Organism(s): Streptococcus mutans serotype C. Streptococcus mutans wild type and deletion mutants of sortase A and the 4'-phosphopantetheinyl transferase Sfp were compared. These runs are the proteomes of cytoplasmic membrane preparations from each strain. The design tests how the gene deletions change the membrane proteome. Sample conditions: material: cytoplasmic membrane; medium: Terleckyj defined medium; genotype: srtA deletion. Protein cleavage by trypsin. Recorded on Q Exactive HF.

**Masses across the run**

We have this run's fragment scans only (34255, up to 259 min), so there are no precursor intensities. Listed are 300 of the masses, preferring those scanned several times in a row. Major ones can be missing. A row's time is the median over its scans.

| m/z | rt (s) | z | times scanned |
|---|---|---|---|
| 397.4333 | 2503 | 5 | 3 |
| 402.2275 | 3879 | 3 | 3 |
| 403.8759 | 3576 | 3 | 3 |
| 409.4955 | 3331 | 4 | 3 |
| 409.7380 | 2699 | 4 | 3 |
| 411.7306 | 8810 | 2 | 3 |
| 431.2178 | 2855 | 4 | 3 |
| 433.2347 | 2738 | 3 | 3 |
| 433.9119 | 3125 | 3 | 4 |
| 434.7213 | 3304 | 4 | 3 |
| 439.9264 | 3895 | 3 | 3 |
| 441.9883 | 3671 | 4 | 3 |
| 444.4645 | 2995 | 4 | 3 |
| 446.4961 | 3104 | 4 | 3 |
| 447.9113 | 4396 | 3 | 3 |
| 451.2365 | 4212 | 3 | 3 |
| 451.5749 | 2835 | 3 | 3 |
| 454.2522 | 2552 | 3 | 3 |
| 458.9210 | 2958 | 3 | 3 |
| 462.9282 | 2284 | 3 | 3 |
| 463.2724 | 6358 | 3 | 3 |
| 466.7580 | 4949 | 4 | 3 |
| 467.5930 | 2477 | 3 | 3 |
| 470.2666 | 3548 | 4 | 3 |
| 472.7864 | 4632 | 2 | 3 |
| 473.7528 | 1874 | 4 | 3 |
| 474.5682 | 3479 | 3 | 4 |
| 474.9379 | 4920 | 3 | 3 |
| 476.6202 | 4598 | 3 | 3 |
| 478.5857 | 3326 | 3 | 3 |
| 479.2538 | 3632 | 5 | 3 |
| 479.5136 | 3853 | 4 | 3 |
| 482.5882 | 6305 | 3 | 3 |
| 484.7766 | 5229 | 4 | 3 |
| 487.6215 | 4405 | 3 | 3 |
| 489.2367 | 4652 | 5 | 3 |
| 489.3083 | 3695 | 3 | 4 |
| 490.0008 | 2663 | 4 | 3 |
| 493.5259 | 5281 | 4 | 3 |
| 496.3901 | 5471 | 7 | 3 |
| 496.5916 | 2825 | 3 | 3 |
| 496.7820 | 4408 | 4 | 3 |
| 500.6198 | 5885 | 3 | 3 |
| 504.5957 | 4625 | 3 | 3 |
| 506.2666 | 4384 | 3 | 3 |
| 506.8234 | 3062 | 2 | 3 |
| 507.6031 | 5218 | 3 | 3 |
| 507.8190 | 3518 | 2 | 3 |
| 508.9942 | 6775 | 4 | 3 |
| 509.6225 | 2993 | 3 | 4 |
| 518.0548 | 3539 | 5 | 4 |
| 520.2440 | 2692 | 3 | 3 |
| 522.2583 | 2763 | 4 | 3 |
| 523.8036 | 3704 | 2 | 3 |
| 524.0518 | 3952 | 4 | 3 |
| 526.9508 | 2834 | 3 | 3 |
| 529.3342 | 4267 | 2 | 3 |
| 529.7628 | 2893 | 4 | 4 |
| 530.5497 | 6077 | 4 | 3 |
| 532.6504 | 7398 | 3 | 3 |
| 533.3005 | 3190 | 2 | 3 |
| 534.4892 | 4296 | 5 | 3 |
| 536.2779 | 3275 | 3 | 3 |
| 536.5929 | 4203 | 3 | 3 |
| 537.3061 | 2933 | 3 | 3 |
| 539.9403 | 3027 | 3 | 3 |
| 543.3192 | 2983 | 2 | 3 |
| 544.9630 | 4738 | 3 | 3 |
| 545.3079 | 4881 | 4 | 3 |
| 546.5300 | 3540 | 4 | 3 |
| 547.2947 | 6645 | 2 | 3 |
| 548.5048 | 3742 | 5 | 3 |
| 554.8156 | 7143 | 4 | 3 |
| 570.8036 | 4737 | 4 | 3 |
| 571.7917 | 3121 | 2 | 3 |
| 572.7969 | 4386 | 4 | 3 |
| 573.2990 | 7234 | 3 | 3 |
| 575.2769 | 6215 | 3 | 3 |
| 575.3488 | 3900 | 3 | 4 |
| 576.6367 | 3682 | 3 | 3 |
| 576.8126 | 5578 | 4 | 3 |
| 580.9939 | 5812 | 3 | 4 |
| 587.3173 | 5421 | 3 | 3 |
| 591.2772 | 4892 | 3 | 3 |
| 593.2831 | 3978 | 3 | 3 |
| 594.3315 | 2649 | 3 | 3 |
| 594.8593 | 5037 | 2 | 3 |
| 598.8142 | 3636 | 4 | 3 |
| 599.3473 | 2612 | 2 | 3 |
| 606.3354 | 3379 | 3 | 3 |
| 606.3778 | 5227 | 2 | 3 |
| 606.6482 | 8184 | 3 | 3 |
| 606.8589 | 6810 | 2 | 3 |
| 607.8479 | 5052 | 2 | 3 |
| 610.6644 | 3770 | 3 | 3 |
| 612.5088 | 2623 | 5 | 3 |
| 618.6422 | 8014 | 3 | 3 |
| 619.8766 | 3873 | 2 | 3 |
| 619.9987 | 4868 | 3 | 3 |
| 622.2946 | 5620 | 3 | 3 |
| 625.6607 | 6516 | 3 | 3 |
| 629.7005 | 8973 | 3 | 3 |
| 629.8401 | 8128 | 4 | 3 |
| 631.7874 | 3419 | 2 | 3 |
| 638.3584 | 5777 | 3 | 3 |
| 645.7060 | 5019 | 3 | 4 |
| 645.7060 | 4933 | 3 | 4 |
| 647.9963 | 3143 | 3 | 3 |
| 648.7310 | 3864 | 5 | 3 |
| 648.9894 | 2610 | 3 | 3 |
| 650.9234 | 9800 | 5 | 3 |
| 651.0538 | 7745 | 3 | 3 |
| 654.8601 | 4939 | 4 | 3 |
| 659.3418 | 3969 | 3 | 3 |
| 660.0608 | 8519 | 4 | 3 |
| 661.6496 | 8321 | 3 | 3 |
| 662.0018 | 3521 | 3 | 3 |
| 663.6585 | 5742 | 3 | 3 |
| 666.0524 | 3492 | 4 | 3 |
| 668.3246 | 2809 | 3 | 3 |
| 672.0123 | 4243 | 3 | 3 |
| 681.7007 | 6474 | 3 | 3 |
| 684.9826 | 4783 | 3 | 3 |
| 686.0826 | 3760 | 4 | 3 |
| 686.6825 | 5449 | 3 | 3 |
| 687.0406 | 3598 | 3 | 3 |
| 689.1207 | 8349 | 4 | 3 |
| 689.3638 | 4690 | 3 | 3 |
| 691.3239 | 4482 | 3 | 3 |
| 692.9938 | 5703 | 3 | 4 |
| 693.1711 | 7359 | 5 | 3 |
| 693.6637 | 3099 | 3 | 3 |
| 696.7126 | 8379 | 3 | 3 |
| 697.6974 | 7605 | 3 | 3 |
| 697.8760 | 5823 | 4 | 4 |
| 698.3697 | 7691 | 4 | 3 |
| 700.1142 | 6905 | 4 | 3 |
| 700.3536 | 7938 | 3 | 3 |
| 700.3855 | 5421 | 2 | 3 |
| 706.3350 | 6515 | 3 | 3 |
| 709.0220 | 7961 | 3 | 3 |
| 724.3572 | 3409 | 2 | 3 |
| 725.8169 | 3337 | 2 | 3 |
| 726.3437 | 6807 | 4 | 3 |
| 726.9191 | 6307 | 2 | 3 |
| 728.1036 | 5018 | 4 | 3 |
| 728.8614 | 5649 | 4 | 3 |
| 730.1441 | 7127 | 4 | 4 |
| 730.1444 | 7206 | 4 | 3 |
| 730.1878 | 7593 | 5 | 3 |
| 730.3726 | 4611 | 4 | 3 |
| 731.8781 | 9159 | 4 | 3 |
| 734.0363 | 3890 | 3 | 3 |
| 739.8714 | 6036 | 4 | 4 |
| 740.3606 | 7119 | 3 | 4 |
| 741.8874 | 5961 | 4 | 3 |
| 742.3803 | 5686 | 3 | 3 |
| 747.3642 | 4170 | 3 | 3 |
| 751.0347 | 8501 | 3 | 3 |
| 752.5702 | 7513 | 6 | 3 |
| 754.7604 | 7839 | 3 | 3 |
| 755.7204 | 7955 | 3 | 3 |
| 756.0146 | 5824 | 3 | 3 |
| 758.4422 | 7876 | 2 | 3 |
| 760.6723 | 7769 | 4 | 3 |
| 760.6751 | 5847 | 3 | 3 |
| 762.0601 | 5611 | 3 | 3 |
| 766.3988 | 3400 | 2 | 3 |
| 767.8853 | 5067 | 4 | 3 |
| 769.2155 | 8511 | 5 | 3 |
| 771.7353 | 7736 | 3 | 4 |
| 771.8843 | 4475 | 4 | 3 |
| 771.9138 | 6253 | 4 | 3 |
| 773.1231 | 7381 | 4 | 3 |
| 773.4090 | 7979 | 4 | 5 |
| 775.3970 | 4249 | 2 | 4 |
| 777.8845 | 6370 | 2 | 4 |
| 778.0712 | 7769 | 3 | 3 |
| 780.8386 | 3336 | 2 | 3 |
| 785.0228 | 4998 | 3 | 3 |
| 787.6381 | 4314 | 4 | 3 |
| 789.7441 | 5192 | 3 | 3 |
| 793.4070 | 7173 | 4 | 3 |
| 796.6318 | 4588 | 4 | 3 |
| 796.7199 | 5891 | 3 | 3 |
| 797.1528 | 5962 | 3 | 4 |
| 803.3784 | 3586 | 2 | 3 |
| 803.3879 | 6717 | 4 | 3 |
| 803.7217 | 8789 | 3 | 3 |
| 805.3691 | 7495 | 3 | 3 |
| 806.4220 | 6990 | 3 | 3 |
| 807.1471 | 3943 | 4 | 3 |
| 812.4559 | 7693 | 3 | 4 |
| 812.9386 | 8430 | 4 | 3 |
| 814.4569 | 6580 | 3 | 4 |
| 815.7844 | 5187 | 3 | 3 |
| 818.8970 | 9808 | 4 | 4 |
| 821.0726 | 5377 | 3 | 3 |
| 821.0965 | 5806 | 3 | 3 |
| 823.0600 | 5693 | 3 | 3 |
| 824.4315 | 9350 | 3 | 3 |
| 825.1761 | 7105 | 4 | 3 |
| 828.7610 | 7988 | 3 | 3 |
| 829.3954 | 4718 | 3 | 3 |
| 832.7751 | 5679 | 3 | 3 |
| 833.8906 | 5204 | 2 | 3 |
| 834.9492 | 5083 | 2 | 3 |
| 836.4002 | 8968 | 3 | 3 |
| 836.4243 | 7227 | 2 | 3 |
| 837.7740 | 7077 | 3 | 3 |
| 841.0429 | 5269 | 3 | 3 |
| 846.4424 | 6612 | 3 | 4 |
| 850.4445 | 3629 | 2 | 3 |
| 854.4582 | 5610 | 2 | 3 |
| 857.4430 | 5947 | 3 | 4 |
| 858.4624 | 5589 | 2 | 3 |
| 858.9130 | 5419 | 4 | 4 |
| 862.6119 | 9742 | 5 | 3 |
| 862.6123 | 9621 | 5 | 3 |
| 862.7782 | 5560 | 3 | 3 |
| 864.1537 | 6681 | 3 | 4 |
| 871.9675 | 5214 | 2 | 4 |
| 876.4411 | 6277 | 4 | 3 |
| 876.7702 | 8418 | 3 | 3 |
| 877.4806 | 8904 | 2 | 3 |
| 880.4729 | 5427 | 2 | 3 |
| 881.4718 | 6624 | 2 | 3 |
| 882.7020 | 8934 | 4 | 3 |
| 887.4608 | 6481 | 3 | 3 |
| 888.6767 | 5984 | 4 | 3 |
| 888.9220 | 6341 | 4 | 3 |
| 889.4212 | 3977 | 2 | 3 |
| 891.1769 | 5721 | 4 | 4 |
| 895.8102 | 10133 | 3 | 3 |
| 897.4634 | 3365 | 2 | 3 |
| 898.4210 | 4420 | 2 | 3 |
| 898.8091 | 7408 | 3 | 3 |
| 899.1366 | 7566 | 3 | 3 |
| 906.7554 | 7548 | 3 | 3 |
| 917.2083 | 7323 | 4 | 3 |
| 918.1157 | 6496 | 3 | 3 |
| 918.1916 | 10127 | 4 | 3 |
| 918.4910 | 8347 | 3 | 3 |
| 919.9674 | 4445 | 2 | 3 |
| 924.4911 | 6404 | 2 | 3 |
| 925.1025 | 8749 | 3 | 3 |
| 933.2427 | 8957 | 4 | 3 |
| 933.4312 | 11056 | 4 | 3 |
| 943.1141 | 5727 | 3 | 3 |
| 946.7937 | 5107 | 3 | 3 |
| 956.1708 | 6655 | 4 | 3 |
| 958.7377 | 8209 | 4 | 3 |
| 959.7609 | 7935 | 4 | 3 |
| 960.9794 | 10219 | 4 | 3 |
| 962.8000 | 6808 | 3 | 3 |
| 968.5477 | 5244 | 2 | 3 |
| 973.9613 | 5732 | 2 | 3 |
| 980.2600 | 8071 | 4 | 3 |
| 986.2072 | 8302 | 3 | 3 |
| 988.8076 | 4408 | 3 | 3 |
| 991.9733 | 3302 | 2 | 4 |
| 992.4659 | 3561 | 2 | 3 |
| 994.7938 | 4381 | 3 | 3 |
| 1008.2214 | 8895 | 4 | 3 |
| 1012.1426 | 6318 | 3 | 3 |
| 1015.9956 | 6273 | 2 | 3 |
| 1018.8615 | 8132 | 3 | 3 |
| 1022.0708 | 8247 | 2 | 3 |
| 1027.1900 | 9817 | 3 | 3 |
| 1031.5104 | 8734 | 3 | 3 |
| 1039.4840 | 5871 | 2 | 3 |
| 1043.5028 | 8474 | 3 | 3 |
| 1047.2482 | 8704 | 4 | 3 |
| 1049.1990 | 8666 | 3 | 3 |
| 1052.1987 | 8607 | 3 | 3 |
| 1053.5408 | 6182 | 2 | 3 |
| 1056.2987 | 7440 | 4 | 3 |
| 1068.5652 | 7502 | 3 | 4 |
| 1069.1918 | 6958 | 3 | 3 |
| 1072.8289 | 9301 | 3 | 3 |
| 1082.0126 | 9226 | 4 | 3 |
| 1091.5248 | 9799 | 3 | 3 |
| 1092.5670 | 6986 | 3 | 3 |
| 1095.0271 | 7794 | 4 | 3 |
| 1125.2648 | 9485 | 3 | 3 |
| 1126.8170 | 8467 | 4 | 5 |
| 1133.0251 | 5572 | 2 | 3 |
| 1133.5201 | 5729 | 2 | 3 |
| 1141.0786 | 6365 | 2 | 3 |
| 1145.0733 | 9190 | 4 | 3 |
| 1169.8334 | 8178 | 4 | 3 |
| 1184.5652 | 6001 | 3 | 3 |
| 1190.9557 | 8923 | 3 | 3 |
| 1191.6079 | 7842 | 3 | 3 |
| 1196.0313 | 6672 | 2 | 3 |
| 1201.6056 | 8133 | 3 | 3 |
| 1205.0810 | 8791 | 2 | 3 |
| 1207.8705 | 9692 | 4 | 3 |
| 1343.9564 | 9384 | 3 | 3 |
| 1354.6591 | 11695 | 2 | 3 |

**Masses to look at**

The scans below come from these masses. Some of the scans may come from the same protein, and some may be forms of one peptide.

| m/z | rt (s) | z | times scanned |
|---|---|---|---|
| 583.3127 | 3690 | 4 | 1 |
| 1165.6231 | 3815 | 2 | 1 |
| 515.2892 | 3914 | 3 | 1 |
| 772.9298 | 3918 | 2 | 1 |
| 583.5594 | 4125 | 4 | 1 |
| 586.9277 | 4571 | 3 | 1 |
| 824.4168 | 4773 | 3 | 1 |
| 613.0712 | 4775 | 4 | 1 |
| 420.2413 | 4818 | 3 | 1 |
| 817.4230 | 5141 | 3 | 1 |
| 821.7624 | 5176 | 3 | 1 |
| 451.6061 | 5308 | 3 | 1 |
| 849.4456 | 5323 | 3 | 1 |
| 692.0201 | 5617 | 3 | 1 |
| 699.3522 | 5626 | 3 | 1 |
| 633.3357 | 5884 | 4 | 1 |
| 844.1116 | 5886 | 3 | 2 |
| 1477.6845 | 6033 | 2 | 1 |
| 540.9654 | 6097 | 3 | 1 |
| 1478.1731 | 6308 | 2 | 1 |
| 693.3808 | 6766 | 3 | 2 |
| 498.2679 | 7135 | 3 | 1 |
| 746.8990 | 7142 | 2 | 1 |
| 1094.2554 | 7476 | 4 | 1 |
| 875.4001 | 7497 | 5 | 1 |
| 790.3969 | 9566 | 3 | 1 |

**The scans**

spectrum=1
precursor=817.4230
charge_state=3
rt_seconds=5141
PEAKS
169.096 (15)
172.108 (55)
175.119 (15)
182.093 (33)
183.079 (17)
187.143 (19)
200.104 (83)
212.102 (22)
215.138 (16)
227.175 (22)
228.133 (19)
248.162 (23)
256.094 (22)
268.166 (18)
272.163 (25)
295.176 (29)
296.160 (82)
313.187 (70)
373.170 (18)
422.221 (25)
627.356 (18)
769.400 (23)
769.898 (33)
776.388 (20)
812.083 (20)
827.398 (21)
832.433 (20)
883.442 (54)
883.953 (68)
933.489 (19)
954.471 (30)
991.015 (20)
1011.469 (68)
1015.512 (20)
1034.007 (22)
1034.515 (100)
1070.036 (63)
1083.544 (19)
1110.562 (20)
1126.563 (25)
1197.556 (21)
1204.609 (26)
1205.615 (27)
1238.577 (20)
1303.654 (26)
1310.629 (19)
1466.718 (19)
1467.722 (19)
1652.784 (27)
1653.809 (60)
Assignments:
ion	m/z
y2	248.16
y4	422.22
y8	832.43
y11	1204.61
y12	1303.65
y13	1466.72
y14²⁺	769.40
y15	1652.78
y16²⁺	883.44
b2	200.10
b3	313.19
b2-H2O	182.09
b2-NH3	183.08
b3-H2O	295.18
b3-NH3	296.16
a2	172.11
y14²⁺+i	769.90
y11+i	1205.62
y13+i	1467.72
Candidates:
  QALASNVIDAYVSERPEALSSTK isolated at M+1 15%
  QALASN(+0.98)VIDAYVSERPEALSSTK 15%

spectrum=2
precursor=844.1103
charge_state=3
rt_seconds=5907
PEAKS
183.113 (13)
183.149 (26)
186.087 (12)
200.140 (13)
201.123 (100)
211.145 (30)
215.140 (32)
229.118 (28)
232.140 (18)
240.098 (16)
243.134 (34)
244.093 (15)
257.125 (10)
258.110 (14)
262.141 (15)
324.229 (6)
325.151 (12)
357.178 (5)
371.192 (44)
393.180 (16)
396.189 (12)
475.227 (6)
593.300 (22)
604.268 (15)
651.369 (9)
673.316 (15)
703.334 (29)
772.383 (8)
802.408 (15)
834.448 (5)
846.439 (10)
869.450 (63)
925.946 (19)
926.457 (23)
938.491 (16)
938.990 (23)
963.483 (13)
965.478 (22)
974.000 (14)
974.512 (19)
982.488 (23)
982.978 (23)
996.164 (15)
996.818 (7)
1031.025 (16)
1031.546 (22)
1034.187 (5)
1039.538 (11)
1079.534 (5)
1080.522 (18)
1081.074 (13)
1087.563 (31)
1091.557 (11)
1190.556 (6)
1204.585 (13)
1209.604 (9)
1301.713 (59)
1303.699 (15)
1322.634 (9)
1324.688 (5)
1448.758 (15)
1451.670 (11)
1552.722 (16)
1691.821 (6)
Assignments:
ion	m/z
y2	262.14
y3	393.18
y5	593.30
y7	834.45
y8	963.48
y9	1091.56
y11	1301.71
y11²⁺	651.37
y12	1448.76
y14²⁺	846.44
y16²⁺	938.49
y17²⁺	974.00
y18²⁺	1031.03
b2	243.13
b3	371.19
a2	215.14
internal NAA	257.13
internal EQV	357.18
y16²⁺+i	938.99
Candidates:
  IEQVNAALDQFPLKEQISLMDK 99%

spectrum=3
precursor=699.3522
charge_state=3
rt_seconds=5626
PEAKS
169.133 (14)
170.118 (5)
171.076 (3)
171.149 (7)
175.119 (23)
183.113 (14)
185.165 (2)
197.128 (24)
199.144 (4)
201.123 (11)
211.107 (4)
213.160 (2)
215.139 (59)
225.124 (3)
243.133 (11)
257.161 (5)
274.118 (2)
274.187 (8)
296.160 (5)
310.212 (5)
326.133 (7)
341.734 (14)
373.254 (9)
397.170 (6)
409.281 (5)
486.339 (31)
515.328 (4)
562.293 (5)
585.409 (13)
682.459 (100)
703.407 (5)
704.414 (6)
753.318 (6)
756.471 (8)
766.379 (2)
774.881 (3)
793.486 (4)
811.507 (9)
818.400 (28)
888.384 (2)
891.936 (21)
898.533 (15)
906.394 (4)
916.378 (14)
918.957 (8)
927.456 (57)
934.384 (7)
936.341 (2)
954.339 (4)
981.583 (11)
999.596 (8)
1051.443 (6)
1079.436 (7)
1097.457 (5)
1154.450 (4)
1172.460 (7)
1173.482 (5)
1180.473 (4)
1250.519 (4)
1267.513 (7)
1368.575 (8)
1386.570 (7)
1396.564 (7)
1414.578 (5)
Assignments: -
Candidates: unknown

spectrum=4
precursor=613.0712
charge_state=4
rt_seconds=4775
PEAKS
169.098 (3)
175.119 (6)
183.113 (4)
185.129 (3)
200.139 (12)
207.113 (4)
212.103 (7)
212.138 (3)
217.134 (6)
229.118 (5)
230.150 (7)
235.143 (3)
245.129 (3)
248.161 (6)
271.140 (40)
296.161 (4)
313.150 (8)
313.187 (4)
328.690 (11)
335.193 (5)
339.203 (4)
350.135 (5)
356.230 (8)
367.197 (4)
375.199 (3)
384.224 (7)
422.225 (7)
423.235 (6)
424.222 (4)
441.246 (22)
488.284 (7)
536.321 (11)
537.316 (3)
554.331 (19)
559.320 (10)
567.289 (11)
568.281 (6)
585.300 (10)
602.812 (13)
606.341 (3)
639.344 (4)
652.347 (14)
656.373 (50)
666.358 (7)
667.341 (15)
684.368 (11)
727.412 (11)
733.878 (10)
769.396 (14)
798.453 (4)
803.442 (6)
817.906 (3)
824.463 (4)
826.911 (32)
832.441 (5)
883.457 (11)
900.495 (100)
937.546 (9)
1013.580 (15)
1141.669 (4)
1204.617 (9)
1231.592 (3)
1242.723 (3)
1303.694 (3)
Assignments:
ion	m/z
y2	248.16
y3	335.19
y4	422.23
y6	606.34
y8	832.44
y11	1204.62
y11²⁺	602.81
y12	1303.69
y12²⁺	652.35
y13²⁺	733.88
y14²⁺	769.40
y15²⁺	826.91
y16²⁺	883.46
b3	313.19
b4	384.22
b6	585.30
b7	684.37
y2-H2O	230.15
y15-H2O²⁺	817.91
b3-NH3	296.16
b4-NH3	367.20
b6-H2O	567.29
b7-H2O	666.36
b7-NH3	667.34
a4	356.23
internal DAY	350.14
Candidates:
  QALASNVIDAYVSERPEALSSTK 99%
Probably mixed in: GVNIPNTKIPFPALAER (3+, m/z 613.02): y1 175.12, b3 271.14, y3 375.20, y4 488.28, y5 559.32, y6 656.37, y7 803.44, b8 824.46, y8 900.50, b9 937.55, y9 1013.58, y10 1141.67, y11 1242.72

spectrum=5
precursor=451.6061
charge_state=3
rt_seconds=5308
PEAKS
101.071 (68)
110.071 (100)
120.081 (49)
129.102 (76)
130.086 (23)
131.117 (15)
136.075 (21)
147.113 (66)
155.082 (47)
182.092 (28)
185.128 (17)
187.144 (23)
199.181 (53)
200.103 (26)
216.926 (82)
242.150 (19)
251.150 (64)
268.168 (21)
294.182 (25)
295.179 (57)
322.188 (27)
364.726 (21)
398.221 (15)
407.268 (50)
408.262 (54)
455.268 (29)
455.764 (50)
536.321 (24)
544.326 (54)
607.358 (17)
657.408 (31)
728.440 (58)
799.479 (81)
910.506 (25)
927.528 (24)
Assignments:
ion	m/z
y1	147.11
y2	294.18
y3	407.27
y4	544.33
y5	657.41
y6	728.44
y6²⁺	364.73
y7	799.48
y8	927.53
b2	200.10
y1-H2O	129.10
y1-NH3	130.09
y8-NH3	910.51
y8-NH3²⁺	455.76
b2-H2O	182.09
b3-H2O	295.18
b4-H2O	408.26
b5-H2O	536.32
b6-H2O	607.36
a1	101.07
internal AI	185.13
internal IQ	242.15
internal LH	251.15
internal ALH	322.19
internal HLF	398.22
Imm-H	110.07
Imm-F	120.08
Candidates:
  QAIIQAALHLFK 99%

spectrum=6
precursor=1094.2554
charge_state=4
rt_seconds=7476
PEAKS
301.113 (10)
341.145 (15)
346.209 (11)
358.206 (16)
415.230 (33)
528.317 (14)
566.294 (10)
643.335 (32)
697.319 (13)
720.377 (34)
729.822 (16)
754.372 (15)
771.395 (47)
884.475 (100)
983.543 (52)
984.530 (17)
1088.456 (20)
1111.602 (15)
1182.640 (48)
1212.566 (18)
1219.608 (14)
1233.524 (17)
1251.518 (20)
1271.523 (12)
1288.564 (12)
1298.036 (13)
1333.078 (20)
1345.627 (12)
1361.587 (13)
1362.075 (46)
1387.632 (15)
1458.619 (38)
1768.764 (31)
Assignments:
ion	m/z
y3	358.21
y4	415.23
y5	528.32
y6	643.34
y7	771.40
y8	884.48
y9	983.54
y10	1111.60
y11	1182.64
b6	720.38
b10	1212.57
b12	1458.62
b12²⁺	729.82
b14	1768.76
b21²⁺	1333.08
b22²⁺	1361.59
y7-NH3	754.37
b20-H2O²⁺	1288.56
internal PEN	341.15
Candidates:
  RLPHTDYEEAMDYFKEYFEEAGPENEAQVIQDLGNPK isolated at M+1 85%
  RLPHTDYEEAMDYFKEYFEEAGPEN(+0.98)EAQVIQDLGNPK 5%

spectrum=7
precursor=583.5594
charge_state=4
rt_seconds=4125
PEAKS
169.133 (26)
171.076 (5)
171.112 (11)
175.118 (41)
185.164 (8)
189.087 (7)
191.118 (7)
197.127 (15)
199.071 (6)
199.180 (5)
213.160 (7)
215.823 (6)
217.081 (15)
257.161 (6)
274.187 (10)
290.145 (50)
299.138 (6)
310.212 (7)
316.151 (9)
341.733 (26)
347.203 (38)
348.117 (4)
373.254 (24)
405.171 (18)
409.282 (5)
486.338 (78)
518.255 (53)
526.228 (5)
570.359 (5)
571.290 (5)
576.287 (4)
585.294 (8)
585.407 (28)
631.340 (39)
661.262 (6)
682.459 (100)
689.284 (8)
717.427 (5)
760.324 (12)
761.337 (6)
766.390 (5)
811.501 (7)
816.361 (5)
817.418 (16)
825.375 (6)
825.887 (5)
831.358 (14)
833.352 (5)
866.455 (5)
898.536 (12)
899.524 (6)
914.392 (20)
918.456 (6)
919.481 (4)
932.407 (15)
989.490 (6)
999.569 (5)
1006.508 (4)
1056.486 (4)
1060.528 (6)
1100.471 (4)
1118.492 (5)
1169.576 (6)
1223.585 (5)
Assignments:
ion	m/z
y1	175.12
y2	274.19
y3	373.25
y4	486.34
y5	585.41
y6	682.46
y6²⁺	341.73
y7	811.50
y8	898.54
b5	570.36
b6	717.43
b8	919.48
b9	1006.51
b10	1169.58
b10²⁺	585.29
y2-NH3	257.16
b9-NH3	989.49
b10-H2O²⁺	576.29
internal PV-CO	169.13
internal TS-H2O	171.08
internal VL-CO	185.16
internal TS	189.09
internal PV	197.13
internal SE-H2O	199.07
internal VL	213.16
internal SE	217.08
internal PVL	310.21
internal PVLV	409.28
Candidates:
  KKEIAFSN(+0.98)SYYTSEPVLVVR 95%

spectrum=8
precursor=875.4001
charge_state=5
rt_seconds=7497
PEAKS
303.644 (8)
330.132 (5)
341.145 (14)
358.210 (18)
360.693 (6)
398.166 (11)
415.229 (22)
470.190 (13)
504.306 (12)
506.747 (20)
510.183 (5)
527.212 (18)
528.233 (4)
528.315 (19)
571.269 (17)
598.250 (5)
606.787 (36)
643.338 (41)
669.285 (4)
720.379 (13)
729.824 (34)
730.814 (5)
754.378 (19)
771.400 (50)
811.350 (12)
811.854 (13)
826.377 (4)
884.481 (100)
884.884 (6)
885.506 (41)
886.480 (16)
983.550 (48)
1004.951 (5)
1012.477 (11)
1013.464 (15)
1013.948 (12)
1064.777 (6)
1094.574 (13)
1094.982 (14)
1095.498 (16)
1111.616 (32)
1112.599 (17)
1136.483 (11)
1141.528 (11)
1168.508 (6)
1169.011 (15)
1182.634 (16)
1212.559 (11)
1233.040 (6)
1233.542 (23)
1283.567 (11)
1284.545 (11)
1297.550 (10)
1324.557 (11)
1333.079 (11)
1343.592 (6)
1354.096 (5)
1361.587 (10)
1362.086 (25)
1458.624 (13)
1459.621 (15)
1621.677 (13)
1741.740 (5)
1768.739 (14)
Assignments:
ion	m/z
y3	358.21
y4	415.23
y5	528.32
y6	643.34
y7	771.40
y8	884.48
y9	983.55
y10	1111.62
y11	1182.63
b4	504.31
b6	720.38
b6²⁺	360.69
b8	1012.48
b8²⁺	506.75
b9	1141.53
b9²⁺	571.27
b10	1212.56
b10²⁺	606.79
b11	1343.59
b12	1458.62
b12²⁺	729.82
b13	1621.68
b13²⁺	811.35
b14	1768.74
b14²⁺	884.88
b16²⁺	1013.46
b17²⁺	1094.98
b18²⁺	1168.51
b19²⁺	1233.04
b20²⁺	1297.55
b21²⁺	1333.08
b22²⁺	1361.59
y7-NH3	754.38
y10-NH3	1094.57
b16-NH3²⁺	1004.95
b21-NH3²⁺	1324.56
internal EEA	330.13
internal PEN	341.15
internal GPEN	398.17
internal PENE	470.19
internal PENEAQ	669.29
b13²⁺+i	811.85
b18²⁺+i	1169.01
b22²⁺+i	1362.09
b12+i	1459.62
Candidates:
  RLPHTDYEEAMDYFKEYFEEAGPENEAQVIQDLGNPK 90%

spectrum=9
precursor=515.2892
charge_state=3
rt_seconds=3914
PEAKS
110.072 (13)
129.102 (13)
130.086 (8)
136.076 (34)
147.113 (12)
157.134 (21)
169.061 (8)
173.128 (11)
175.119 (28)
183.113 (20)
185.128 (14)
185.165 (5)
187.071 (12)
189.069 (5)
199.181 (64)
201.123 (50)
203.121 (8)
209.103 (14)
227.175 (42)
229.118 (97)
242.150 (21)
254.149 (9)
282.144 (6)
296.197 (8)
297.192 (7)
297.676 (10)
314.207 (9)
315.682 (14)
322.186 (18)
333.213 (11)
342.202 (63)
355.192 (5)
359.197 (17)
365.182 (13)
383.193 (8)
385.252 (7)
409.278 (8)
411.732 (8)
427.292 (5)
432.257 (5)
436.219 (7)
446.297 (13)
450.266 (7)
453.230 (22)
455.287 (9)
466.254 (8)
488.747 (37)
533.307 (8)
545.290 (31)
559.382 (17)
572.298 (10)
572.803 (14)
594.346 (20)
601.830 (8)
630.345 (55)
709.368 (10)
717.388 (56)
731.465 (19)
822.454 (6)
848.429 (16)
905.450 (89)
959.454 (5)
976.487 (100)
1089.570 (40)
Assignments:
ion	m/z
y1	175.12
y3	432.26
y4	533.31
y5²⁺	315.68
y6	717.39
y6²⁺	359.20
y7	848.43
y8	905.45
y8²⁺	453.23
y9	976.49
y9²⁺	488.75
y10	1089.57
y10²⁺	545.29
y11²⁺	601.83
b2	229.12
b3	342.20
b4	455.29
y9-NH3	959.45
a2	201.12
a3	314.21
a4	427.29
internal IA-CO	157.13
internal IA	185.13
internal GM	189.07
internal LI-CO	199.18
internal LI	227.18
internal IAG	242.15
Candidates:
  IDLIIAGMSPTKER 99%

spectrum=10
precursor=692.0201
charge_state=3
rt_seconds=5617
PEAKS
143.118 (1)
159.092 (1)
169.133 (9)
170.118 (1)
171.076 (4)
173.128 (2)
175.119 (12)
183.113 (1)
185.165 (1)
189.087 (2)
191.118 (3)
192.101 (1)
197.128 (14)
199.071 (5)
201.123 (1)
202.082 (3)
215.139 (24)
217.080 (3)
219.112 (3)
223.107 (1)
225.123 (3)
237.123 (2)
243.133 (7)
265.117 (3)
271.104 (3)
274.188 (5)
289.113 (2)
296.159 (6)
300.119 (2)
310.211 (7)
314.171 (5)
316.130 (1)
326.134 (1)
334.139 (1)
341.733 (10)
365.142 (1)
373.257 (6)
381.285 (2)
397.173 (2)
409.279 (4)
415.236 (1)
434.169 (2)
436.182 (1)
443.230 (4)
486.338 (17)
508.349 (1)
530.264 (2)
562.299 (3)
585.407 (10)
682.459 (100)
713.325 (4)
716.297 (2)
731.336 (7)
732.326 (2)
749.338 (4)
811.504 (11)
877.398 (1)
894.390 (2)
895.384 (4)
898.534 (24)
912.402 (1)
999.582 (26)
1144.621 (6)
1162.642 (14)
Relative to scan 7, the neutral mass is about 257.17 Da lighter. Recurring here: that scan's y2, y3, y4, y5, y6, y6²⁺, y7 and y8. Shifted by that mass: scan 7's b9 to 749.34 (b7 here), b10 to 912.40 (b8 here).
Assignments:
ion	m/z
y1	175.12
y2	274.19
y3	373.26
y4	486.34
y5	585.41
y6	682.46
y6²⁺	341.73
y7	811.50
y8	898.53
y9	999.58
y10	1162.64
b2	243.13
b3	314.17
b7	749.34
b8	912.40
b2-H2O	225.12
b3-H2O	296.16
b4-H2O	443.23
b5-H2O	530.26
b7-H2O	731.34
b8-H2O	894.39
b8-NH3	895.38
a2	215.14
internal PV-CO	169.13
internal TS-H2O	171.08
internal TS	189.09
internal AF-CO	191.12
internal PV	197.13
internal SE-H2O	199.07
internal SN	202.08
internal SE	217.08
internal AF	219.11
internal YT-CO	237.12
internal YT	265.12
internal SNS-H2O	271.10
internal SNS	289.11
internal PVL	310.21
internal NSY	365.14
internal PVLV	409.28
internal FSNS	436.18
internal PVLVV	508.35
Candidates:
  EIAFSNSYYTSEPVLVVR 99%

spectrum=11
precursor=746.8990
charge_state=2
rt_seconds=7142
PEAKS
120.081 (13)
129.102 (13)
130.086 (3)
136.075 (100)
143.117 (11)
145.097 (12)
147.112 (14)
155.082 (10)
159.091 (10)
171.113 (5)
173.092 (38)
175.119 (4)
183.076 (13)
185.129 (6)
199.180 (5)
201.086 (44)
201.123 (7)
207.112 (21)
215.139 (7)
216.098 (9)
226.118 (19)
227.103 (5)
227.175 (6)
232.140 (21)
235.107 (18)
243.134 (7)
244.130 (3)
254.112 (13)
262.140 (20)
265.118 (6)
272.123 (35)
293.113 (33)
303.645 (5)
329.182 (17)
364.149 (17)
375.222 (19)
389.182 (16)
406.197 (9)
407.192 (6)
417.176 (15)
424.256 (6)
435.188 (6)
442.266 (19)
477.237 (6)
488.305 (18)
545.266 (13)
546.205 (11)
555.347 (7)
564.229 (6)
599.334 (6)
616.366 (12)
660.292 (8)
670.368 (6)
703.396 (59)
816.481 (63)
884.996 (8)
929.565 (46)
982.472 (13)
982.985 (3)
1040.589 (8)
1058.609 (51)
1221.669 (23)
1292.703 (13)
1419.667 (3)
Assignments:
ion	m/z
y1	147.11
y2	262.14
y3	375.22
y4	488.31
y5	616.37
y6	703.40
y7	816.48
y8	929.57
y9	1058.61
y10	1221.67
y11	1292.70
b2	201.09
b3	272.12
b4	435.19
b5	564.23
y1-H2O	129.10
y1-NH3	130.09
y5-NH3	599.33
y9-H2O	1040.59
b2-H2O	183.08
b3-H2O	254.11
b4-H2O	417.18
a2	173.09
a3	244.13
a4	407.19
internal IL-CO	199.18
internal LS	201.12
internal AY-CO	207.11
internal EI-CO	215.14
internal SQ	216.10
internal IL	227.18
internal AY	235.11
internal EI	243.13
internal YE-CO	265.12
internal YE	293.11
internal LSQ	329.18
internal AYE	364.15
internal YEI	406.20
internal ILSQ	442.27
internal AYEI	477.24
Imm-Y	136.08
Candidates:
  EAAYEILSQLLDK 99%

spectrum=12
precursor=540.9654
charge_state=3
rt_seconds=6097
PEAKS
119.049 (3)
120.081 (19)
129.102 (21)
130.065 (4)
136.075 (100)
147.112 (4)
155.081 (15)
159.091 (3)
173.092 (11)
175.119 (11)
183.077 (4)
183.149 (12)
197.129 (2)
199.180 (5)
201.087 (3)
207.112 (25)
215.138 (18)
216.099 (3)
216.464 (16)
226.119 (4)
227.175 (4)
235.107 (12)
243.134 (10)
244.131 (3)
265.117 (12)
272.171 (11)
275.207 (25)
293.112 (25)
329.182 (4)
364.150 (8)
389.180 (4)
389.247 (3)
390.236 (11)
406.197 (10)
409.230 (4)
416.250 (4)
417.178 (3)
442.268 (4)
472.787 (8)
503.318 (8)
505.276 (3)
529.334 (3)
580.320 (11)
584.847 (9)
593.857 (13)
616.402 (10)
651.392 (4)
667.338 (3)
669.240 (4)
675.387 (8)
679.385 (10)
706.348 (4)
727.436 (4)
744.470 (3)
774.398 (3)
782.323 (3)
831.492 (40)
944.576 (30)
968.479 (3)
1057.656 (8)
Compared with scan 11, this peptide measures about 128.09 Da heavier. Shared peaks include scan 11's b2 and y1. Moved by the same mass: that scan's y2 to 390.24 (y3 here), y3 to 503.32 (y4 here), y4 to 616.40 (y5 here), y6 to 831.49 (y7 here), y7 to 944.58 (y8 here).
Assignments:
ion	m/z
y1	147.11
y2	275.21
y3	390.24
y4	503.32
y5	616.40
y7	831.49
y7²⁺	416.25
y8	944.58
y8²⁺	472.79
y9	1057.66
y9²⁺	529.33
y10²⁺	593.86
y11²⁺	675.39
b2	201.09
y1-H2O	129.10
y6-NH3	727.44
y10-H2O²⁺	584.85
b2-H2O	183.08
b4-H2O	417.18
a2	173.09
a3	244.13
internal IL-CO	199.18
internal AY-CO	207.11
internal EI-CO	215.14
internal SQ	216.10
internal IL	227.18
internal AY	235.11
internal EI	243.13
internal YE-CO	265.12
internal YE	293.11
internal LSQ	329.18
internal AYE	364.15
internal YEI	406.20
internal ILSQ	442.27
Imm-Y	136.08
Candidates:
  EAAYEILSQLLDKK 99%

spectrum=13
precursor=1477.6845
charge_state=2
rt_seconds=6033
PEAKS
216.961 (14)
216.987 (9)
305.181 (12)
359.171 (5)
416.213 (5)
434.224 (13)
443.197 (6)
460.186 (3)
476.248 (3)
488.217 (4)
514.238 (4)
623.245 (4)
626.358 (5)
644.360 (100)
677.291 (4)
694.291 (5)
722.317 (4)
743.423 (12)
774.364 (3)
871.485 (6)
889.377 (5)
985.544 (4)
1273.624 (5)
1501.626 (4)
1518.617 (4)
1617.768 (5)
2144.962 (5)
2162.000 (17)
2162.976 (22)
Assignments:
ion	m/z
y3	305.18
y4	434.22
y6	644.36
y7	743.42
y9	871.49
y13	1273.62
y16	1617.77
y20	2162.00
b5	488.22
b7	722.32
y4-H2O	416.21
internal PFN	359.17
Candidates:
  VGMEAAYAPFNWTQDNSSNGAVPIEGTK 90%

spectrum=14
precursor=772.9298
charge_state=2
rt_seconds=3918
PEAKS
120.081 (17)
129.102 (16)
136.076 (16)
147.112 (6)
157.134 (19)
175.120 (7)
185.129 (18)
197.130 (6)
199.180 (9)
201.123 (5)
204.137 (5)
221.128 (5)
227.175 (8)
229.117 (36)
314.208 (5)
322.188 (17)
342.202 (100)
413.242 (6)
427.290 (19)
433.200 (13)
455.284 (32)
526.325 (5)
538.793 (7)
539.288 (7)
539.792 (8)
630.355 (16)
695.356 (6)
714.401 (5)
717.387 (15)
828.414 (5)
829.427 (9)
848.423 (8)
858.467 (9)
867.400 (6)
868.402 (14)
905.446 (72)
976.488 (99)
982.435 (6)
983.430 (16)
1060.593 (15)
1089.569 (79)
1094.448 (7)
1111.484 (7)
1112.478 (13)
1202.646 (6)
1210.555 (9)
Assignments:
ion	m/z
y1	175.12
y5	630.36
y6	717.39
y7	848.42
y8	905.45
y9	976.49
y10	1089.57
y11	1202.65
b2	229.12
b3	342.20
b4	455.28
a2	201.12
a3	314.21
a4	427.29
internal IA-CO	157.13
internal IA	185.13
internal LI-CO	199.18
internal LI	227.18
Candidates:
  IDLIIAGMSPTKER isolated at M+1 99%

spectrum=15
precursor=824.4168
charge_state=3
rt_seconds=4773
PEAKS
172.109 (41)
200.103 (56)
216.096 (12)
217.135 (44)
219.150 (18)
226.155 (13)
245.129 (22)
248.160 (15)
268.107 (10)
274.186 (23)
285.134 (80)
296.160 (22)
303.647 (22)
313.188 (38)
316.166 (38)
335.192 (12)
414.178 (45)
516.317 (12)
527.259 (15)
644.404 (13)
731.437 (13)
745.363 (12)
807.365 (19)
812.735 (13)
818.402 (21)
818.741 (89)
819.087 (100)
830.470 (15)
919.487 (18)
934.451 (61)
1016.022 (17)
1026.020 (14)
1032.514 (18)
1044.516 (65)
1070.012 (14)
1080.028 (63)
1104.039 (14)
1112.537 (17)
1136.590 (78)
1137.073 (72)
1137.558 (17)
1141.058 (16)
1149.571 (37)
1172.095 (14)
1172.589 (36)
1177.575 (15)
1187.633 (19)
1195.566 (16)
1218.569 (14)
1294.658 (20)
Assignments:
ion	m/z
y2	248.16
y3	335.19
y19²⁺	1044.52
y20²⁺	1080.03
y21²⁺	1136.59
y22²⁺	1172.10
b2	200.10
b3	313.19
b9	934.45
b21²⁺	1112.54
b3-NH3	296.16
b21-NH3²⁺	1104.04
a2	172.11
precursor-H2O³⁺	818.40
precursor-NH3³⁺	818.74
y22²⁺+i	1172.59
Candidates:
  QALASNVIDAYVSERPEALSSTK and a sodium ion in place of a proton (+21.982 Da), position not fixed by the fragments 40%

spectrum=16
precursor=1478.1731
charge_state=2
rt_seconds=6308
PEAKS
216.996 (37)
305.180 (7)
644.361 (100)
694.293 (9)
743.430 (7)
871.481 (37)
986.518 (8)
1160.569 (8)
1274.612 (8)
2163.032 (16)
Against scan 13, the neutral mass is about 0.98 Da heavier. Shared peaks include that scan's y3, y6, y7 and y9. Moved by the same mass: scan 13's y13 to 1274.61.
Assignments:
ion	m/z
y3	305.18
y6	644.36
y7	743.43
y9	871.48
y10	986.52
y12	1160.57
y13	1274.61
y20	2163.03
Candidates:
  VGMEAAYAPFNWTQDNSSN(+0.98)GAVPIEGTK 90%

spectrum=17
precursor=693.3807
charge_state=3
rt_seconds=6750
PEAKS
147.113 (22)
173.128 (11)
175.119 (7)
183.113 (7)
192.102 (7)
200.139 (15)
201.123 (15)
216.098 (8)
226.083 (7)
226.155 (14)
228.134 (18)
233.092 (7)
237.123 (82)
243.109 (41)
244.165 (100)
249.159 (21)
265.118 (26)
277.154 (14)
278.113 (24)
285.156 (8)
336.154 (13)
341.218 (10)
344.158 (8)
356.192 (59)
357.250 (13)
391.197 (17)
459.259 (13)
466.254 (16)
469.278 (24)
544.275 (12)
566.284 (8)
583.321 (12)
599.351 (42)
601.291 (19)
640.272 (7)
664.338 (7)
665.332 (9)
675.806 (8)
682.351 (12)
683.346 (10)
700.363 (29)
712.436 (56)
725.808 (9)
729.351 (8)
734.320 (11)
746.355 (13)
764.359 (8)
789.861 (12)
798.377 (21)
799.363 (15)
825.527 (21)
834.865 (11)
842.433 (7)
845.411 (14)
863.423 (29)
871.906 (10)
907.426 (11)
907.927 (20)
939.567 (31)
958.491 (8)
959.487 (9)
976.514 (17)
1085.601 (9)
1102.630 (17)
Assignments:
ion	m/z
y1	147.11
y2	244.17
y3	357.25
y5	599.35
y6	712.44
y7	825.53
y8	939.57
y9	1102.63
b2	201.12
b5	544.28
b6	601.29
b7	700.36
b8	863.42
b9	976.51
y2-H2O	226.16
y9-NH3	1085.60
b2-H2O	183.11
b7-H2O	682.35
b7-NH3	683.35
b8-H2O	845.41
b9-H2O	958.49
b9-NH3	959.49
a2	173.13
internal NL-CO	200.14
internal SQ	216.10
internal NL	228.13
internal NQ	243.11
internal YL-CO	249.16
internal YL	277.15
internal YN	278.11
internal QGV	285.16
internal NLI	341.22
internal SQQ	344.16
internal INQ	356.19
internal LYN	391.20
internal LINQ	469.28
Candidates:
  VTSQQGVYLYNLINQIPK 99%

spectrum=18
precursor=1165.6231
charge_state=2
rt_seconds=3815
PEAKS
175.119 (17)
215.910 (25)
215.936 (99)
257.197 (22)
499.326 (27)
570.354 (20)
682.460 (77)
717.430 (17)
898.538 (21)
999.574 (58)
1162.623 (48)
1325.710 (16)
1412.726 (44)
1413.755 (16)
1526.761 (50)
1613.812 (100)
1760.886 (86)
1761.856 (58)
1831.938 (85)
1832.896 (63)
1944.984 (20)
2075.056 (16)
Relative to scan 7, this peptide measures about 0.98 Da lighter. The peaks in common include scan 7's b5, b6, y1, y6 and y8.
Assignments:
ion	m/z
y1	175.12
y6	682.46
y8	898.54
y9	999.57
y11	1325.71
y12	1412.73
y13	1526.76
y14	1613.81
y15	1760.89
y16	1831.94
y17	1944.98
b2	257.20
b4	499.33
b5	570.35
b6	717.43
Candidates:
  KKEIAFSNSYYTSEPVLVVR 99%

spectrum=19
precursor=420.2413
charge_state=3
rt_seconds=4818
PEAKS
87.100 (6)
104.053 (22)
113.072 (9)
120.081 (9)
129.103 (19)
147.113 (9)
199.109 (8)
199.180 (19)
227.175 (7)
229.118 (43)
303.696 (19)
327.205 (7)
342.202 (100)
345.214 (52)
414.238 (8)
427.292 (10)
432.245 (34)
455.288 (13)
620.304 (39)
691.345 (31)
Relative to scan 9, this peptide measures about 285.14 Da lighter. The peaks in common include scan 9's b2, b3 and b4. Moved by the same mass: scan 9's y3 to 147.11 (y1 here), y6 to 432.25 (y4 here), y8 to 620.30 (y6 here), y9 to 691.35 (y7 here).
Assignments:
ion	m/z
y1	147.11
y3	345.21
y4	432.25
y6	620.30
y7	691.35
b2	229.12
b3	342.20
b4	455.29
y1-H2O	129.10
y3-H2O	327.21
a4	427.29
precursor-H2O³⁺	414.24
internal PT	199.11
internal LI-CO	199.18
internal LI	227.18
Imm-M	104.05
Candidates:
  IDLIIAGMSPTK 99%

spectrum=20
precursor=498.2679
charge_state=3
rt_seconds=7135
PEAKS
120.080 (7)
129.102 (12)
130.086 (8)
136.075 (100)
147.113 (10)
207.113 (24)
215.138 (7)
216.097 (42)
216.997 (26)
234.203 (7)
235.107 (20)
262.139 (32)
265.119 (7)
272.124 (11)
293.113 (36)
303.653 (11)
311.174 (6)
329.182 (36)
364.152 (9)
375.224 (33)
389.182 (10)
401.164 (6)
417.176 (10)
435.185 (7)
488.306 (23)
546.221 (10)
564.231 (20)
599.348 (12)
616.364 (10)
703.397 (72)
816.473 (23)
Same neutral mass as scan 11, in a different charge state and at about the same time. The peaks in common include scan 11's b5, y1, y2, y3, y4, y5, y6 and y7.
Assignments:
ion	m/z
y1	147.11
y2	262.14
y3	375.22
y4	488.31
y5	616.36
y6	703.40
y7	816.47
b3	272.12
b4	435.19
b5	564.23
y1-H2O	129.10
y1-NH3	130.09
y5-NH3	599.35
b4-H2O	417.18
b5-H2O	546.22
internal AY-CO	207.11
internal SQ	216.10
internal AY	235.11
internal YE-CO	265.12
internal YE	293.11
internal LSQ	329.18
internal AYE	364.15
Imm-Y	136.08
Candidates:
  EAAYEILSQLLDK 99%

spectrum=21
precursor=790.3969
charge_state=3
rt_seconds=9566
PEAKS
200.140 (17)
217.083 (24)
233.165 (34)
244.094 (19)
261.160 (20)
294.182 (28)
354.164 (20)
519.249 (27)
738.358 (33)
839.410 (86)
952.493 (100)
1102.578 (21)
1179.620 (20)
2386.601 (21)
Assignments:
ion	m/z
y2	294.18
y6	738.36
y7	839.41
y8	952.49
y10	1179.62
b2	261.16
b4	519.25
a2	233.17
internal EN	244.09
Candidates:
  LFEEITQEAENILTSEIDFK 90%

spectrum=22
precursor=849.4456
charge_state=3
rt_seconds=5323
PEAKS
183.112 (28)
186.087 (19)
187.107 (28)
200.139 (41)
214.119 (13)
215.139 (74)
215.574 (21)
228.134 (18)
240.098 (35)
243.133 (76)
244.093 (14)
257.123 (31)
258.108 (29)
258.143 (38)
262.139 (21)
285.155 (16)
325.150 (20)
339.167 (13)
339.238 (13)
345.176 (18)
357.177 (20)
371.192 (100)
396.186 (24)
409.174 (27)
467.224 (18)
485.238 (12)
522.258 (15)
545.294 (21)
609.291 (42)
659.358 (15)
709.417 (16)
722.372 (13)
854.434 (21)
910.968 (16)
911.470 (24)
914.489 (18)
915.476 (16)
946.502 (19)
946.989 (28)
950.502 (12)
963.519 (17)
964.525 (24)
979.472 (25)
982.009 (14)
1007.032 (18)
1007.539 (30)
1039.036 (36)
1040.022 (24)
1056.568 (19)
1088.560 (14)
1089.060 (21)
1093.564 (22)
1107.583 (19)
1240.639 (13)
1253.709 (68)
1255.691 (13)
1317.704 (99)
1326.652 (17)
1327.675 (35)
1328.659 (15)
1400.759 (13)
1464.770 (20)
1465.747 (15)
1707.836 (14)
Against scan 2, the neutral mass is about 16.01 Da heavier. Recurring here: that scan's b2, b3 and y2. Moved by the same mass, divided by the ion's charge: scan 2's y5 to 609.29, y8 to 979.47, y9 to 1107.58, y11 to 1317.70, y11²⁺ to 659.36.
Assignments:
ion	m/z
y2	262.14
y3	409.17
y4	522.26
y5	609.29
y6	722.37
y8	979.47
y9	1107.58
y11	1317.70
y11²⁺	659.36
y12	1464.77
y14	1707.84
y14²⁺	854.43
y15²⁺	910.97
y16²⁺	946.50
y17²⁺	982.01
y18²⁺	1039.04
y19²⁺	1088.56
b2	243.13
b3	371.19
b12	1326.65
y3-CH4SO	345.18
y5-CH4SO	545.29
y8-CH4SO	915.48
y11-CH4SO	1253.71
y16-CH4SO²⁺	914.49
y18-CH4SO²⁺	1007.03
y19-CH4SO²⁺	1056.57
a2	215.14
internal NA	186.09
internal QV-CO	200.14
internal VN	214.12
internal QV	228.13
internal EQ-H2O	240.10
internal DQ	244.09
internal NAA	257.12
internal EQ	258.11
internal KE	258.14
internal VNA	285.16
internal EQV-H2O	339.17
internal PLK	339.24
internal EQV	357.18
internal PLKEQI	709.42
y15²⁺+i	911.47
y18-CH4SO²⁺+i	1007.54
y19²⁺+i	1089.06
Candidates:
  IEQVNAALDQFPLKEQISLM(+15.99)DK 99%

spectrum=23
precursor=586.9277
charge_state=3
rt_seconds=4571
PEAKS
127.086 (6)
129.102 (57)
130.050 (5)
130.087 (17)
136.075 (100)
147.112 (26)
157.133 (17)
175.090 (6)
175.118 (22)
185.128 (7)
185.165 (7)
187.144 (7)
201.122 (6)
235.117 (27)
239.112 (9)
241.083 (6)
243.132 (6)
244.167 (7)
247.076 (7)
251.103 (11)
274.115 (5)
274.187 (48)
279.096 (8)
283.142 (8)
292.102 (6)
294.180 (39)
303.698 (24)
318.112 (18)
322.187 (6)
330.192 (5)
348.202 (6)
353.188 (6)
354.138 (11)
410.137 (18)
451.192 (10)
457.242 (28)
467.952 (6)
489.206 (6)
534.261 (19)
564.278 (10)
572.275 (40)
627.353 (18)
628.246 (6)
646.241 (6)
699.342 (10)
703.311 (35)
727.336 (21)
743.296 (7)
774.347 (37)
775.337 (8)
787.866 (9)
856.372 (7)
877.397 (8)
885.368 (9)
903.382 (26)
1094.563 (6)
Assignments:
ion	m/z
y1	147.11
y2	294.18
y3	457.24
y4	572.28
y5	703.31
y6	774.35
y7	903.38
b3	348.20
b5	564.28
b6	727.34
b7	856.37
y1-H2O	129.10
y1-NH3	130.09
y7-H2O	885.37
b3-H2O	330.19
a6	699.34
internal PH	235.12
internal HT	239.11
internal MD	247.08
internal DY-CO	251.10
internal DY	279.10
internal AMD	318.11
internal HTD	354.14
internal MDY	410.14
internal PHTD	451.19
internal PHTDYE	743.30
Imm-Y	136.08
Candidates:
  LPHTDYEEAMDYFK 99%

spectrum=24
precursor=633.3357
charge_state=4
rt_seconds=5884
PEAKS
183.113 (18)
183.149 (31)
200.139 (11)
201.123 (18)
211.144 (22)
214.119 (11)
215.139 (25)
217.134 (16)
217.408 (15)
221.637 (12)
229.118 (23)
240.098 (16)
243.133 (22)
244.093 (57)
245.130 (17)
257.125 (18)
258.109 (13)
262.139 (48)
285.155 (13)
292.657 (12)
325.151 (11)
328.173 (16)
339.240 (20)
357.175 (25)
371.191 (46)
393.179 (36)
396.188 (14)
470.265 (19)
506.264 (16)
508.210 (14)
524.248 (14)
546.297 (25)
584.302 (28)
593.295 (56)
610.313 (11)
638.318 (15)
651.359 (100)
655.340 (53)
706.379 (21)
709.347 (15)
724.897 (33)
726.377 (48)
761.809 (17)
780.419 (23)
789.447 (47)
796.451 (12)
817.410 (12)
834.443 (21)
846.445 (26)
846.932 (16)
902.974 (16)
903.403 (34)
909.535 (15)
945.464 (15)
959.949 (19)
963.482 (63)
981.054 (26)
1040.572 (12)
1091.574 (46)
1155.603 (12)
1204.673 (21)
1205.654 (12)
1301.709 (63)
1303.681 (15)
The same neutral mass as scan 2, at another charge and at about the same time. Shared peaks include that scan's y3, y5, y7, y8, y9, y11, y11²⁺ and y14²⁺.
Assignments:
ion	m/z
y2	262.14
y3	393.18
y4	506.26
y5	593.30
y6	706.38
y7	834.44
y8	963.48
y9	1091.57
y9²⁺	546.30
y11	1301.71
y11²⁺	651.36
y12²⁺	724.90
y14²⁺	846.45
y15²⁺	902.97
b2	243.13
b3	371.19
b4	470.27
b5	584.30
b6	655.34
b7	726.38
y7-NH3	817.41
y8-H2O	945.46
b6-NH3	638.32
b7-NH3	709.35
a2	215.14
internal IS-H2O	183.11
internal PL-CO	183.15
internal IS	201.12
internal PL	211.14
internal VN	214.12
internal FP-CO	217.13
internal LD	229.12
internal EQ-H2O	240.10
internal DQ	244.09
internal FP	245.13
internal NAA	257.13
internal EQ	258.11
internal VNA	285.16
internal PLK	339.24
internal EQV	357.18
Candidates:
  IEQVNAALDQFPLKEQISLMDK 99%

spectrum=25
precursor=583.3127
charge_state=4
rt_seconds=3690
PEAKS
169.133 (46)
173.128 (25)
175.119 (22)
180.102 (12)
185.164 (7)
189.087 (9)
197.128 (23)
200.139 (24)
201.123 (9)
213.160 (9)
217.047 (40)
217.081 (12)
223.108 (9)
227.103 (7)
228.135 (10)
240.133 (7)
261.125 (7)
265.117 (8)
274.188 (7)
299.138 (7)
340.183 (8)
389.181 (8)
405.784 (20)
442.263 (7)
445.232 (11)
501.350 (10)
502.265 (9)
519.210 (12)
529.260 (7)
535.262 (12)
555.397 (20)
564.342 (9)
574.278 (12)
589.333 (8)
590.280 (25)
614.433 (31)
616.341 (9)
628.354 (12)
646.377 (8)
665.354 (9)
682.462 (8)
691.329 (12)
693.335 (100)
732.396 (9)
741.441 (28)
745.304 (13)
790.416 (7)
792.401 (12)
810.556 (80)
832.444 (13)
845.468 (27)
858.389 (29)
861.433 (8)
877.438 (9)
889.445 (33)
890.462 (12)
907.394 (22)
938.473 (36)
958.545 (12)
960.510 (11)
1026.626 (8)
Assignments:
ion	m/z
y4	501.35
y5	614.43
y7	810.56
y7²⁺	405.78
y9	1026.63
y10²⁺	564.34
b4	442.26
b5	589.33
b7	790.42
b8	877.44
b2-H2O	240.13
Candidates:
  KEIAFSNSYYTSEPVLVVRK 90%

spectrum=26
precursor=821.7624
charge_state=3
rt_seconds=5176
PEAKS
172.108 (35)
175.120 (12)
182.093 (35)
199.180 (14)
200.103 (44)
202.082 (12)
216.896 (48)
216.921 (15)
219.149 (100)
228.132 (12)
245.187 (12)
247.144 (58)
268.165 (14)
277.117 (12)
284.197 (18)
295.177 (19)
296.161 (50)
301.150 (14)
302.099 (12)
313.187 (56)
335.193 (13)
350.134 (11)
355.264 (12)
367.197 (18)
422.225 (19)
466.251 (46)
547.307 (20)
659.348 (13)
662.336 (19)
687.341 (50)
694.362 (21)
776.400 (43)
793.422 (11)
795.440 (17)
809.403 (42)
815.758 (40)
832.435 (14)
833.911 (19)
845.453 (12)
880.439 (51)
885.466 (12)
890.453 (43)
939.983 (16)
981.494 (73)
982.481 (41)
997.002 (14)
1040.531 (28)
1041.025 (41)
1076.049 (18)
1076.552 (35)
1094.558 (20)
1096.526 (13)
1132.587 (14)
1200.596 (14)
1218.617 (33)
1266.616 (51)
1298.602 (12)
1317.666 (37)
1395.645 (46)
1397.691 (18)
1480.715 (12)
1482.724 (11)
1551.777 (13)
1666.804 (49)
Relative to scan 4, the neutral mass is about 14.01 Da heavier. The peaks in common include that scan's b3, y3, y4 and y8. Shifted by that mass, divided by the ion's charge: scan 4's y11 to 1218.62, y12²⁺ to 659.35, y14²⁺ to 776.40, y15²⁺ to 833.91, y16²⁺ to 890.45.
Assignments:
ion	m/z
y3	335.19
y4	422.23
y8	832.44
y11	1218.62
y12	1317.67
y12²⁺	659.35
y14	1551.78
y14²⁺	776.40
y15	1666.80
y15²⁺	833.91
y16²⁺	890.45
y17²⁺	939.98
y18²⁺	997.00
y19²⁺	1040.53
y20²⁺	1076.05
y21²⁺	1132.59
b2	200.10
b3	313.19
y11-H2O	1200.60
b2-H2O	182.09
b3-H2O	295.18
b3-NH3	296.16
b4-NH3	367.20
a2	172.11
precursor-H2O³⁺	815.76
internal SNV	301.15
internal DAY	350.13
y19²⁺+i	1041.03
y20²⁺+i	1076.55
Candidates:
  QALASNVIDAYVSE(+14.02)RPEALSSTK 70%
  QALASNVIDAYVSER(+14.02)PEALSSTK 15%

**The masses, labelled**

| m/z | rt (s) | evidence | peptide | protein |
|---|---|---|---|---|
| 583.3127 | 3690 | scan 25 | KEIAFSNSYYTSEPVLVVRK | ABC transporter substrate-binding protein/permease (A0AAX1K1S9) |
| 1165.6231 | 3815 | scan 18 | KKEIAFSNSYYTSEPVLVVR | ABC transporter substrate-binding protein/permease (A0AAX1K1S9) |
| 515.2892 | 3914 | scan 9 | IDLIIAGMSPTKER | ABC transporter substrate-binding protein/permease (A0AAX1K1S9) |
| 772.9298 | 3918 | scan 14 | IDLIIAGMSPTKER isolated at M+1 | ABC transporter substrate-binding protein/permease (A0AAX1K1S9) |
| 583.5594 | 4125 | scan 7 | KKEIAFSN(+0.98)SYYTSEPVLVVR | ABC transporter substrate-binding protein/permease (A0AAX1K1S9) |
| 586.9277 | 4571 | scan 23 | LPHTDYEEAMDYFK | DUF1700 domain-containing protein (A0AAX1K2G3) |
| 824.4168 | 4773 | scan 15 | QALASNVIDAYVSERPEALSSTK + a sodium ion in place of a proton (+21.982 Da) (site open) (only a guess) | ABC transporter substrate-binding protein/permease (A0AAX1K1S9), if the peptide is right |
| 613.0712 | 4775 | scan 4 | QALASNVIDAYVSERPEALSSTK | ABC transporter substrate-binding protein/permease (A0AAX1K1S9) |
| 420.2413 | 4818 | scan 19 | IDLIIAGMSPTK | ABC transporter substrate-binding protein/permease (A0AAX1K1S9) |
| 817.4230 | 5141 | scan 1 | QALASNVIDAYVSERPEALSSTK isolated at M+1 (only a guess) | ABC transporter substrate-binding protein/permease (A0AAX1K1S9), if the peptide is right |
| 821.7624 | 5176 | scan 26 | QALASNVIDAYVSE(+14.02)RPEALSSTK (site uncertain) | ABC transporter substrate-binding protein/permease (A0AAX1K1S9) |
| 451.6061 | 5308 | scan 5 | QAIIQAALHLFK | Transcriptional regulator (TetR family) (Q8DTH8) |
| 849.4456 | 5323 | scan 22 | IEQVNAALDQFPLKEQISLM(+15.99)DK | ABC transporter substrate-binding protein/permease (A0AAX1K1S9) |
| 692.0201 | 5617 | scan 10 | EIAFSNSYYTSEPVLVVR | ABC transporter substrate-binding protein/permease (A0AAX1K1S9) |
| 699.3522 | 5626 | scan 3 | unlabelled | - |
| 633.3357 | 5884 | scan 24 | IEQVNAALDQFPLKEQISLMDK | ABC transporter substrate-binding protein/permease (A0AAX1K1S9) |
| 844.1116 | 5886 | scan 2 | IEQVNAALDQFPLKEQISLMDK | ABC transporter substrate-binding protein/permease (A0AAX1K1S9) |
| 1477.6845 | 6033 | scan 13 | VGMEAAYAPFNWTQDNSSNGAVPIEGTK | ABC transporter substrate-binding protein/permease (A0AAX1K1S9) |
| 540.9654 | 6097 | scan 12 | EAAYEILSQLLDKK | DUF1700 domain-containing protein (A0AAX1K2G3) |
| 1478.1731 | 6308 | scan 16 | VGMEAAYAPFNWTQDNSSN(+0.98)GAVPIEGTK | ABC transporter substrate-binding protein/permease (A0AAX1K1S9) |
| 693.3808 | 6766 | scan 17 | VTSQQGVYLYNLINQIPK | ABC transporter substrate-binding protein/permease (A0AAX1K1S9) |
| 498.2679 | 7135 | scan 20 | EAAYEILSQLLDK | DUF1700 domain-containing protein (A0AAX1K2G3) |
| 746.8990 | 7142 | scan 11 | EAAYEILSQLLDK | DUF1700 domain-containing protein (A0AAX1K2G3) |
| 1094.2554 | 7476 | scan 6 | RLPHTDYEEAMDYFKEYFEEAGPENEAQVIQDLGNPK isolated at M+1 | DUF1700 domain-containing protein (A0AAX1K2G3) |
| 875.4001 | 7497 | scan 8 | RLPHTDYEEAMDYFKEYFEEAGPENEAQVIQDLGNPK | DUF1700 domain-containing protein (A0AAX1K2G3) |
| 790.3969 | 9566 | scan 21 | LFEEITQEAENILTSEIDFK | Transcriptional regulator (TetR family) (Q8DTH8) |

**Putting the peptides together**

- Scans 2, 4, 7, 9, 10, 13, 14, 16, 17, 18, 19, 22, 24, 25 and 26: 9 peptides of ABC transporter substrate-binding protein/permease (IGS65_006610, A0AAX1K1S9). These scans cover residues 30-57, 98-132, 150-167, 182-204 and 238-259 of its 517 residues. Scans 1 and 15 may belong here too.
- Scans 5 and 21: 2 peptides of Transcriptional regulator (TetR family) (SMU_1361c, Q8DTH8). These scans cover residues 13-24 and 65-84 of its 193 residues.
- Scans 6, 8, 11, 12, 20 and 23: 4 peptides of DUF1700 domain-containing protein (IGS65_000255, A0AAX1K2G3). These scans cover residues 16-66 of its 198 residues.